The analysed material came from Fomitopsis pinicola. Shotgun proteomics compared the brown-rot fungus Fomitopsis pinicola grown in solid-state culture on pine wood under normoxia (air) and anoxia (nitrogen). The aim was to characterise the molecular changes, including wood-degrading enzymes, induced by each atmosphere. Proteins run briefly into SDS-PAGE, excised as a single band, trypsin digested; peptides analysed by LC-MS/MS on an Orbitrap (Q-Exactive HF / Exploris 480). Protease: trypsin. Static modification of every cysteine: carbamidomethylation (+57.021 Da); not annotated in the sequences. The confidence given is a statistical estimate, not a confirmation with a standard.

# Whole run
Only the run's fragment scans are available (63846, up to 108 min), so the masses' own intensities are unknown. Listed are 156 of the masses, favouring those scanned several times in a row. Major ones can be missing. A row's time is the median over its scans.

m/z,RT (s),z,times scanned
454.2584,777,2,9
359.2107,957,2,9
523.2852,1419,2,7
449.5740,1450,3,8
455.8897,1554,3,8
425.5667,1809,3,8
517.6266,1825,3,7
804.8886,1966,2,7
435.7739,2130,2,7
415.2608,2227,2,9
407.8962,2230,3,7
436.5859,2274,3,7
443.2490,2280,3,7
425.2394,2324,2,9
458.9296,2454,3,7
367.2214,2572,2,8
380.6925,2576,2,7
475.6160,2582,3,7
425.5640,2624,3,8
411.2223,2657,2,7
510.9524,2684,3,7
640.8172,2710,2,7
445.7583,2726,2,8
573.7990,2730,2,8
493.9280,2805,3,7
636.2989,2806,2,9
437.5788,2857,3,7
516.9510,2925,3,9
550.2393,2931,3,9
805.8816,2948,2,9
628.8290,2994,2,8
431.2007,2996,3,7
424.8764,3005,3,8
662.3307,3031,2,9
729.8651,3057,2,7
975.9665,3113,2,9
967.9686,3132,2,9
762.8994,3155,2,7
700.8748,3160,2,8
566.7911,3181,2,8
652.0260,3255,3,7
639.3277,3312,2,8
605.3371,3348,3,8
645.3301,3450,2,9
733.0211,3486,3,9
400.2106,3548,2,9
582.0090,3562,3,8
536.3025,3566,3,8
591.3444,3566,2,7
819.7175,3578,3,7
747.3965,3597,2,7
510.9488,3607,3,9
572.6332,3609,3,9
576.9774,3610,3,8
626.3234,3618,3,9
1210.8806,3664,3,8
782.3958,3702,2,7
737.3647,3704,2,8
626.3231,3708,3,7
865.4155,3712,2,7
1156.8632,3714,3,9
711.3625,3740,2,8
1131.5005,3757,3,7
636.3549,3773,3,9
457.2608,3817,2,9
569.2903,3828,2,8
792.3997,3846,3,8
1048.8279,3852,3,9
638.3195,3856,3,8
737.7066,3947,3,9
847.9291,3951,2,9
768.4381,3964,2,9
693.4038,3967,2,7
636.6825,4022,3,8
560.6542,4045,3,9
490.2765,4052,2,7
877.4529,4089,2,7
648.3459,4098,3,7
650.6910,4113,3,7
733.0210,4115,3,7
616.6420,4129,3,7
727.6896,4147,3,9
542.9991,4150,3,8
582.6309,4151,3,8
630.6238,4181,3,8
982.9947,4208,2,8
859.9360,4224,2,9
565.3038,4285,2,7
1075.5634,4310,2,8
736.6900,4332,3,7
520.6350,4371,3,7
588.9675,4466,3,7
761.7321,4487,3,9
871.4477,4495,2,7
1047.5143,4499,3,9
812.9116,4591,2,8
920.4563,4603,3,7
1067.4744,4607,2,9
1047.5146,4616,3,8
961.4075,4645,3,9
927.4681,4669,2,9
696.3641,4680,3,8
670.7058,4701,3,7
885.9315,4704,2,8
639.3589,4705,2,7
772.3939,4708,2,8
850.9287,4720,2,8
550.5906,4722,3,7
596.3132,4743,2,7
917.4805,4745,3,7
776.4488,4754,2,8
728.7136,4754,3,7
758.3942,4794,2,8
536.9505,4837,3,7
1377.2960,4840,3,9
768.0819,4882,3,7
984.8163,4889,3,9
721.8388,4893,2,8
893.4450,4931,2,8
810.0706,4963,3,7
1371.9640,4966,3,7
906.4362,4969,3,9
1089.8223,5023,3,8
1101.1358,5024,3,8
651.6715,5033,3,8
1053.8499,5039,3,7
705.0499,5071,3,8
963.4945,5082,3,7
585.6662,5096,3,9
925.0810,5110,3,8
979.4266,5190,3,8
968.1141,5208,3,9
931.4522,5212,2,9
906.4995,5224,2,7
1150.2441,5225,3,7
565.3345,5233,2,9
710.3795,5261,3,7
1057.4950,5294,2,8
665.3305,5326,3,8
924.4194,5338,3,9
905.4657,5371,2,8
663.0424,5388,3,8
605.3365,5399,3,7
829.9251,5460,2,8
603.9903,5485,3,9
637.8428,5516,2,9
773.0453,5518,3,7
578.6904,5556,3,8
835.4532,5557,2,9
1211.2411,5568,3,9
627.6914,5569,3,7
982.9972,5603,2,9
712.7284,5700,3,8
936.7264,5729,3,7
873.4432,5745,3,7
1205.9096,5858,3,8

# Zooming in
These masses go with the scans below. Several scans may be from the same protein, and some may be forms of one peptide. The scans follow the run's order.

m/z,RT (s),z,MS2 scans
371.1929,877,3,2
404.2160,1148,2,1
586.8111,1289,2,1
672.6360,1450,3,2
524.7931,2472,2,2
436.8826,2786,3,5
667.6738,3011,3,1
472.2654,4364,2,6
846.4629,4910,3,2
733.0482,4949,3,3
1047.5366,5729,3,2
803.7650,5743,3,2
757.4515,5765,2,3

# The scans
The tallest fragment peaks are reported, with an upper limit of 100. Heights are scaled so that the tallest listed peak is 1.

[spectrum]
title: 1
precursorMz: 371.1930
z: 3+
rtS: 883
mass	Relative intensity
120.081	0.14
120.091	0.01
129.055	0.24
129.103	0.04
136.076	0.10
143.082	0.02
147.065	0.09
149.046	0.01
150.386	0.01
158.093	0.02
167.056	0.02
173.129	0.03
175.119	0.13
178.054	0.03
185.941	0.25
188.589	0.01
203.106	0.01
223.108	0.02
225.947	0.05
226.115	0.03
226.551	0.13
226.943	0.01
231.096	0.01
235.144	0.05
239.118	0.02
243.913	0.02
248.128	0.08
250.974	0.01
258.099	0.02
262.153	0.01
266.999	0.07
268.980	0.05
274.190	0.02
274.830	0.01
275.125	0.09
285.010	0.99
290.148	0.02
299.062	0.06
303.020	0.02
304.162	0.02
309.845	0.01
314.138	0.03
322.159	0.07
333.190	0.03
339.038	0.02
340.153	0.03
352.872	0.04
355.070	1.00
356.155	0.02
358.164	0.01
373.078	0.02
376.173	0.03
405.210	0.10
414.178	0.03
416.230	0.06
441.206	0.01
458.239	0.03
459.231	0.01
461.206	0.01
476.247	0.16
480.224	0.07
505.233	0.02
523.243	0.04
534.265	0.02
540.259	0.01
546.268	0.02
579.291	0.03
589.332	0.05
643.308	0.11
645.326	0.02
Peaks accounted for:
  476.247 y_4
  120.081 immonium F
  175.119 y_1
  405.210 y_3
  275.125 b_2
  589.332 y_5
  523.243 b_4
  376.173 b_3
  458.239 y_4-H2O
  505.233 b_4-H2O
  158.093 y_1-NH3
  304.162 y_2
  358.164 b_3-H2O
  203.106 y_3++
  188.589 b_3++
Best candidate: HHTFLATER
Confidence in the match: 0.99
From: Elongation factor 1-gamma (FOMPIDRAFT_1025472, S8DUG1, Fomitopsis schrenkii)

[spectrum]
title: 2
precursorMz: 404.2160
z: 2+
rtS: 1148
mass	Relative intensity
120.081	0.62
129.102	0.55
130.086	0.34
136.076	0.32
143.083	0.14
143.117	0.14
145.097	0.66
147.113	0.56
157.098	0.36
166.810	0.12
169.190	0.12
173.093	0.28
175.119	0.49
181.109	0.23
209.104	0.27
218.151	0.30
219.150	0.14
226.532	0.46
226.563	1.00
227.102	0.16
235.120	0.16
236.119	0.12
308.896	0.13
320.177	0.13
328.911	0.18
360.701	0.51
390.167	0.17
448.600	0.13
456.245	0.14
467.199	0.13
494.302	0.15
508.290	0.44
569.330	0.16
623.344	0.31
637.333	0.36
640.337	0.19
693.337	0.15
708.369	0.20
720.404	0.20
Peaks accounted for:
  147.113 y_1
  129.102 y_1-H2O
  360.701 y_6++
  157.098 a_2
  130.086 y_1-NH3
  136.076 immonium Y
  623.344 y_5
  218.151 y_2
  720.404 y_6
  390.167 int PEY
  494.302 y_4
Best candidate: SPEYLAK
Confidence in the match: 0.95
From: Elongation factor 1-gamma (FOMPIDRAFT_1025472, S8DUG1, Fomitopsis schrenkii)

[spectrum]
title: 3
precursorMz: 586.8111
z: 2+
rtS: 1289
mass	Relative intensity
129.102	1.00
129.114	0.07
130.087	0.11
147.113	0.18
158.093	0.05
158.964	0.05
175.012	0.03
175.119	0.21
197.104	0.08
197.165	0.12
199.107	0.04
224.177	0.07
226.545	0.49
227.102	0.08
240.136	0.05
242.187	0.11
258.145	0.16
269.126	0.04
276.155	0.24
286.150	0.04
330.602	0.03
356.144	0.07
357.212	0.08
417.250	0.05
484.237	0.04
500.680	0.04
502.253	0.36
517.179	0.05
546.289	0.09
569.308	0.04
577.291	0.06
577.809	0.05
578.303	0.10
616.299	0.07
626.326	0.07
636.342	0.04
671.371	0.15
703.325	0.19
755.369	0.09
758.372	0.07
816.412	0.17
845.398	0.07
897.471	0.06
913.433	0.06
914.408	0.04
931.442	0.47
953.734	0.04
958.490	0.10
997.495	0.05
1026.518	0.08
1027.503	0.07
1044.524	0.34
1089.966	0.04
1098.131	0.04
Peaks accounted for: none
Best candidate: not identified

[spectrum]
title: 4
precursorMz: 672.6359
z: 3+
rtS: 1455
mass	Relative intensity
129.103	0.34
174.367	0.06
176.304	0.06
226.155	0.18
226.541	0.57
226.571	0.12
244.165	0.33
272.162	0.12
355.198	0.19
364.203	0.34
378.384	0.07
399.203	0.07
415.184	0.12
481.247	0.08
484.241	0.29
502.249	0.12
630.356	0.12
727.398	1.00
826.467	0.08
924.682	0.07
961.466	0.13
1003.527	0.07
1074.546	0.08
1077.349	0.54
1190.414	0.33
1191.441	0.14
Peaks accounted for:
  727.398 y_6
  1077.349 b_9
  364.203 y_6++
  129.103 y_1-H2O
  244.165 y_2
  484.241 y_4-H2O
  355.198 y_3-H2O
  226.155 y_2-H2O
  502.249 y_4
  826.467 y_7
Best candidate: KEDDDEDDDLVPKEEPK
Confidence in the match: 0.90
From: Elongation factor 1-gamma (FOMPIDRAFT_1025472, S8DUG1, Fomitopsis schrenkii)

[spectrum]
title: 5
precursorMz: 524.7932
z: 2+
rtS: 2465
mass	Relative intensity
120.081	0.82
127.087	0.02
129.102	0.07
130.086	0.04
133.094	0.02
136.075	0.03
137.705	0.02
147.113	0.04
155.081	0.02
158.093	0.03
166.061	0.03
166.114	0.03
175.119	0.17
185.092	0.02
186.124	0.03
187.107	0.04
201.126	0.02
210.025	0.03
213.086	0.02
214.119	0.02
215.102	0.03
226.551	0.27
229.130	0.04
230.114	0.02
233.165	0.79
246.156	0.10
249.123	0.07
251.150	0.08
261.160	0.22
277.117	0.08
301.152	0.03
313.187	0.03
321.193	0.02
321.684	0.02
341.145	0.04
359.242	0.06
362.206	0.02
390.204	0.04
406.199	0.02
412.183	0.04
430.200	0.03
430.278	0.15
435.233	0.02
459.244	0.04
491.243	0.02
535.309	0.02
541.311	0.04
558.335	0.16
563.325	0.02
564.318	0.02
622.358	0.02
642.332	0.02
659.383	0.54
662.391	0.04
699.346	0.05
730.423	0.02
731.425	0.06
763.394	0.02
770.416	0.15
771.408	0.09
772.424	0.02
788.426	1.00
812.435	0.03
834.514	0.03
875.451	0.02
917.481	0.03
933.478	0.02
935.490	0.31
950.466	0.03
Peaks accounted for:
  788.426 y_7
  120.081 immonium F
  233.165 a_2
  659.383 y_6
  935.490 y_8
  261.160 b_2
  175.119 y_1
  558.335 y_5
  430.278 y_4
  770.416 y_7-H2O
  246.156 y_2
  771.408 y_7-NH3
  277.117 int FE
  249.123 int FE-CO
  359.242 y_3
  459.244 y_8-H2O++
  229.130 y_2-NH3
  541.311 y_5-NH3
  390.204 b_3
  301.152 int TQA
  313.187 int QAI
  158.093 y_1-NH3
  917.481 y_8-H2O
  230.114 int TQ
  362.206 a_3
  321.193 y_6-H2O++
  491.243 b_4
  321.684 y_6-NH3++
Best candidate: LFETQAIAR
Confidence in the match: 0.99
From: Elongation factor 1-gamma (FOMPIDRAFT_1025472, S8DUG1, Fomitopsis schrenkii)

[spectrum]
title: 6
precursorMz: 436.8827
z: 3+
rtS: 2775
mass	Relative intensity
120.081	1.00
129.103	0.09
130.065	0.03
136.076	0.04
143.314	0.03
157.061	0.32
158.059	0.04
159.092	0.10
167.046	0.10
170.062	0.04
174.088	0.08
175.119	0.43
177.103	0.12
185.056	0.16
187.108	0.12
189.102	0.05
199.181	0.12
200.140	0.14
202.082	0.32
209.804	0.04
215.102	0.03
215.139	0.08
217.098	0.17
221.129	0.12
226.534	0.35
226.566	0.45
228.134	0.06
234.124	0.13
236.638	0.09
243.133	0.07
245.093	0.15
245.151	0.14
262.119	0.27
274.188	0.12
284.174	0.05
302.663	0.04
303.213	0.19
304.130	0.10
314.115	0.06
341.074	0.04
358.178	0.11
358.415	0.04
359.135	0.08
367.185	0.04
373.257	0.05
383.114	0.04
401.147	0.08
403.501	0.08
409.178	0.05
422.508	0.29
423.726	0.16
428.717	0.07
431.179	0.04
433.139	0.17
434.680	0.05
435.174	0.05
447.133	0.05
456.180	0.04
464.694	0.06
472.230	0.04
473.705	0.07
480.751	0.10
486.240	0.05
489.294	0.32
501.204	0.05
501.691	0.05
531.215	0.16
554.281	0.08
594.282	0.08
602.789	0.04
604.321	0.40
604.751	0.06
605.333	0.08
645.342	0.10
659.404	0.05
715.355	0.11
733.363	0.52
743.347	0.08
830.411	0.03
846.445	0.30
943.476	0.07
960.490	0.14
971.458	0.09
Peaks accounted for:
  120.081 immonium F
  733.363 y_5
  175.119 y_1
  604.321 y_4
  202.082 b_2
  489.294 y_3
  846.445 y_6
  262.119 int NF
  303.213 y_2
  423.726 y_6++
  185.056 b_2-NH3
  200.140 int NL-CO
  960.490 y_7
  245.151 y_3++
  234.124 int NF-CO
  715.355 y_5-H2O
  358.178 y_5-H2O++
  159.092 immonium W
  480.751 y_7++
  236.638 y_3-NH3++
  174.088 a_2
  215.139 int LE-CO
  554.281 y_8++
  243.133 int LE
  228.134 int NL
  302.663 y_4++
  602.789 y_9-NH3++
  367.185 y_5++
Best candidate: SNFNLEDWKR
Confidence in the match: 0.99
From: Elongation factor 1-gamma (FOMPIDRAFT_1025472, S8DUG1, Fomitopsis schrenkii)

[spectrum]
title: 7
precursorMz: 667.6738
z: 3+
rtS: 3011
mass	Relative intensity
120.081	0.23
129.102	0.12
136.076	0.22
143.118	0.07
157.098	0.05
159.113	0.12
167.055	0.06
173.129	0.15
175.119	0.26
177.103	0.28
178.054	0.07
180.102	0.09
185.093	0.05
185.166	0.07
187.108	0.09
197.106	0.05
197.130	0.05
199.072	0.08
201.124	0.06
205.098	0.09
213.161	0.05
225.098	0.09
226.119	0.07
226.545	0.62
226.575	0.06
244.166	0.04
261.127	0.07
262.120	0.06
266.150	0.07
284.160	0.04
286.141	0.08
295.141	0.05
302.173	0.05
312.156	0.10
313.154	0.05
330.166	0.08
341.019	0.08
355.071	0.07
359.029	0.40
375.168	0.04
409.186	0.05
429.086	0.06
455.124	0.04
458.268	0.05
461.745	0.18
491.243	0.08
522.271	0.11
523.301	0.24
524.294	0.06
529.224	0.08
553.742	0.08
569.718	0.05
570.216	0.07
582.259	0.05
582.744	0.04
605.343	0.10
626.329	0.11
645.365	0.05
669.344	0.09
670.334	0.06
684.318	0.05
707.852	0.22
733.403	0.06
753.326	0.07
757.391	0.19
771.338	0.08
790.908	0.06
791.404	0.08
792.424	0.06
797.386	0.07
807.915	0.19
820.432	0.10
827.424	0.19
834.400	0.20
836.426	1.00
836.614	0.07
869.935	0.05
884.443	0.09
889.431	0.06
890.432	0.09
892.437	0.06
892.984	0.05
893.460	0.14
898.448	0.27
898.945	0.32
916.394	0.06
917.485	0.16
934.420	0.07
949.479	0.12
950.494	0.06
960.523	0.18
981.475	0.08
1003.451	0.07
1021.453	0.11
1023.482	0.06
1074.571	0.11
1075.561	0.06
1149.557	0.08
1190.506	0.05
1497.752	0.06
Peaks accounted for:
  836.426 y_14++
  175.119 y_1
  523.301 y_4
  136.076 immonium Y
  707.852 y_11++
  757.391 y_12++
  807.915 y_13++
  827.424 y_14-H2O++
  461.745 y_7++
  626.329 y_10++
  312.156 b_3-H2O
  199.072 b_2-H2O
  330.166 b_3
  302.173 a_3
Best candidate: (+42.01)-SSIGTVYTIDRQDYGKR
Confidence in the match: 0.99
From: Elongation factor 1-gamma (FOMPIDRAFT_1025472, S8DUG1, Fomitopsis schrenkii)
Likely also present: SHPQYASYSPSQFISM(+15.99)R, charge 3, m/z 667.97; its peaks: b_2 225.098, y_3 409.186, y_4 522.271, y_5 669.344, b_7 771.338

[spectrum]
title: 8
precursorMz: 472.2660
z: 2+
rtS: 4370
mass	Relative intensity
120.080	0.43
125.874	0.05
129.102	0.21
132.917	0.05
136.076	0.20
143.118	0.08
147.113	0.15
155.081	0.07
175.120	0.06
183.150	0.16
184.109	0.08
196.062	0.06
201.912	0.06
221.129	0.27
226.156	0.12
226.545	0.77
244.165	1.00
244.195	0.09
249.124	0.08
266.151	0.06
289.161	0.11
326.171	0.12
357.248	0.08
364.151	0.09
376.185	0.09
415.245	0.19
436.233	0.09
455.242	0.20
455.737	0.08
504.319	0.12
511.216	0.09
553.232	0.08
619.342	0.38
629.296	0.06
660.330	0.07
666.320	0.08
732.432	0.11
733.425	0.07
Peaks accounted for:
  244.165 y_2
  120.080 immonium F
  619.342 y_5
  129.102 y_1-H2O
  415.245 y_7++
  147.113 y_1
  504.319 y_4
  326.171 int PLD
  226.156 y_2-H2O
  732.432 y_6
  376.185 int LDF
  357.248 y_3
  184.109 a_2
Best candidate: NPLDFLPK
Confidence in the match: 0.99
From: Elongation factor 1-gamma (FOMPIDRAFT_1025472, S8DUG1, Fomitopsis schrenkii)

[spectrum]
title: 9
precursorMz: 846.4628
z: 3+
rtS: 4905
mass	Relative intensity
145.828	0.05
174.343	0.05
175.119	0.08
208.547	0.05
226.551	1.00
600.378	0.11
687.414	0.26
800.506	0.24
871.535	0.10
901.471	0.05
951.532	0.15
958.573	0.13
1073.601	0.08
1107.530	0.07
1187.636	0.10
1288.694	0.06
Peaks accounted for:
  687.414 y_7
  800.506 y_8
  951.532 b_9
  958.573 y_10
  600.378 y_6
  871.535 y_9
  1187.636 y_12
  175.119 y_1
  1073.601 y_11
  1288.694 y_13
Best candidate: KYLFGSVGVLGQTNDSAISGALIAR
Confidence in the match: 0.90
From: Elongation factor 1-gamma (FOMPIDRAFT_1025472, S8DUG1, Fomitopsis schrenkii)

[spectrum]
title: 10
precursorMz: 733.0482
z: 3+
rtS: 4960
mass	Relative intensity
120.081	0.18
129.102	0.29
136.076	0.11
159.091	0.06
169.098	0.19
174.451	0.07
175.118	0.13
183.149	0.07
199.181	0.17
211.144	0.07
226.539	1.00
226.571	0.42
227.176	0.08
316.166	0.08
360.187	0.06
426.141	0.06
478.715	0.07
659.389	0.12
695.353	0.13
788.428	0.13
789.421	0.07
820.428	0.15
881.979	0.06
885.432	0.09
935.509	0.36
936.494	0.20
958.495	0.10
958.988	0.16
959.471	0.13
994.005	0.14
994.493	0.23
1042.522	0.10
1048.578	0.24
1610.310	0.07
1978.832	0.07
Against scan 5, the neutral mass is about 1148.55 Da heavier. Recurring here: scan 5's y_1, y_6, y_7 and y_8.
Peaks accounted for:
  935.509 y_8
  1048.578 y_9
  120.081 immonium F
  958.988 y_17++ isotope
  820.428 y_15++
  994.005 y_18++
  175.118 y_1
  695.353 y_19+++
  788.428 y_7
  659.389 y_6
  1042.522 y_19++
  958.495 y_17++
  316.166 int PAF
  211.144 b_2
  183.149 a_2
Best candidate: IPAFEGSDGFKLFETQAIAR
Confidence in the match: 0.90
From: Elongation factor 1-gamma (FOMPIDRAFT_1025472, S8DUG1, Fomitopsis schrenkii)

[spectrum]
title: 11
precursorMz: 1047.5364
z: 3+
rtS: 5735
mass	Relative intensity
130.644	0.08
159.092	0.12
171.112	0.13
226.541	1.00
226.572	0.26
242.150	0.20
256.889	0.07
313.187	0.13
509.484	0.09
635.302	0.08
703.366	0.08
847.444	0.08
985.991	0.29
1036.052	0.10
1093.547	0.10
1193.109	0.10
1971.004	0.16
Peaks accounted for:
  985.991 y_18++
  242.150 b_3
  1971.004 y_18
  171.112 b_2
  313.187 b_4
  159.092 immonium W
  1193.109 y_22++
  703.366 y_6-NH3
Best candidate: AVAAWSGLSLDVPSGFVFGETNKSPEYLAK
Confidence in the match: 0.60
From: Elongation factor 1-gamma (FOMPIDRAFT_1025472, S8DUG1, Fomitopsis schrenkii), if the peptide is right

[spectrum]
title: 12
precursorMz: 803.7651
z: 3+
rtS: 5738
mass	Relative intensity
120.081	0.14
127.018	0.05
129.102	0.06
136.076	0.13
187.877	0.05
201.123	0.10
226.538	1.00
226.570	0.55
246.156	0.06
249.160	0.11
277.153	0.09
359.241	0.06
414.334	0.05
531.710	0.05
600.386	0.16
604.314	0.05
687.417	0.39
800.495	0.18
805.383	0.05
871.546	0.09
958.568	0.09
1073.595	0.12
Compared with scan 9, this peptide measures about 128.09 Da lighter. Shared peaks include that scan's y_6, y_7, y_8, y_9, y_10 and y_11.
Peaks accounted for:
  687.417 y_7
  800.495 y_8
  600.386 y_6
  120.081 immonium F
  136.076 immonium Y
  1073.595 y_11
  249.160 a_2
  201.123 int IS
  871.546 y_9
  277.153 b_2
  958.568 y_10
  246.156 y_2
  359.241 y_3
Best candidate: YLFGSVGVLGQTNDSAISGALIAR
Confidence in the match: 0.90
From: Elongation factor 1-gamma (FOMPIDRAFT_1025472, S8DUG1, Fomitopsis schrenkii)

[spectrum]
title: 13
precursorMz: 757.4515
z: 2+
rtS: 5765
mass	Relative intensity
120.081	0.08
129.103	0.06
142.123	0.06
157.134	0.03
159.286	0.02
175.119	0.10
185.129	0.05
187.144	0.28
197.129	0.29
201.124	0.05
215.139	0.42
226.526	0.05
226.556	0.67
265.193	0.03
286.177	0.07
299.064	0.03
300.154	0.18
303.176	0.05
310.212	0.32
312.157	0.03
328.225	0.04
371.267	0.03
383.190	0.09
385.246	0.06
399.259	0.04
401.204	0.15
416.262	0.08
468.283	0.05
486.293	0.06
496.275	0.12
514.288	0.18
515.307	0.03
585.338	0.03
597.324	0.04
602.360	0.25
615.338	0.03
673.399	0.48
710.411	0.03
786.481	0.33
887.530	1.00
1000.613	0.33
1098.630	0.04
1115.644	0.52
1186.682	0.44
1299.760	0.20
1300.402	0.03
Peaks accounted for:
  887.530 y_8
  1115.644 y_10
  673.399 y_6
  1186.682 y_11
  215.139 b_2
  1000.613 y_9
  786.481 y_7
  310.212 b_3-H2O
  197.129 b_2-H2O
  187.144 a_2
  602.360 y_5
  1299.760 y_12
  514.288 b_5
  300.154 int LAD
  401.204 int TLAD
  496.275 b_5-H2O
  175.119 y_1
  416.262 y_3
  286.177 int TLA
  486.293 a_5
  185.129 int LA
  303.176 y_2
  328.225 b_3
  1098.630 b_11
  399.259 b_4
  710.411 b_7-H2O
  157.134 int LA-CO
  585.338 y_5-NH3
  371.267 a_4
Best candidate: ITLADITLASVIQR
Confidence in the match: 0.98
From: Elongation factor 1-gamma (FOMPIDRAFT_1025472, S8DUG1, Fomitopsis schrenkii)

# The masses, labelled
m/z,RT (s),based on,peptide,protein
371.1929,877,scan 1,HHTFLATER,Elongation factor 1-gamma (S8DUG1)
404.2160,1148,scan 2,SPEYLAK,Elongation factor 1-gamma (S8DUG1)
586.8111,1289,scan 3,unknown,-
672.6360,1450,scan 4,KEDDDEDDDLVPKEEPK,Elongation factor 1-gamma (S8DUG1)
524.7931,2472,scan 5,LFETQAIAR,Elongation factor 1-gamma (S8DUG1)
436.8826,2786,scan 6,SNFNLEDWKR,Elongation factor 1-gamma (S8DUG1)
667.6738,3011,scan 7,(+42.01)-SSIGTVYTIDRQDYGKR,Elongation factor 1-gamma (S8DUG1)
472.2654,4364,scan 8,NPLDFLPK,Elongation factor 1-gamma (S8DUG1)
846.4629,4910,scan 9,KYLFGSVGVLGQTNDSAISGALIAR,Elongation factor 1-gamma (S8DUG1)
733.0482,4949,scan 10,IPAFEGSDGFKLFETQAIAR,Elongation factor 1-gamma (S8DUG1)
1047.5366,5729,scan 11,AVAAWSGLSLDVPSGFVFGETNKSPEYLAK (uncertain),"Elongation factor 1-gamma (S8DUG1), if the peptide is right"
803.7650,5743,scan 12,YLFGSVGVLGQTNDSAISGALIAR,Elongation factor 1-gamma (S8DUG1)
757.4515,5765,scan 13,ITLADITLASVIQR,Elongation factor 1-gamma (S8DUG1)

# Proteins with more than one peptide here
- Scans 1, 2, 4, 5, 6, 7, 8, 9, 10, 12 and 13: 11 peptides of Elongation factor 1-gamma (FOMPIDRAFT_1025472, S8DUG1, Fomitopsis schrenkii). These scans cover residues 2-18, 44-50, 56-75, 151-173, 245-261, 264-281 and 342-366 of its 421 residues. Scan 11 may belong here too.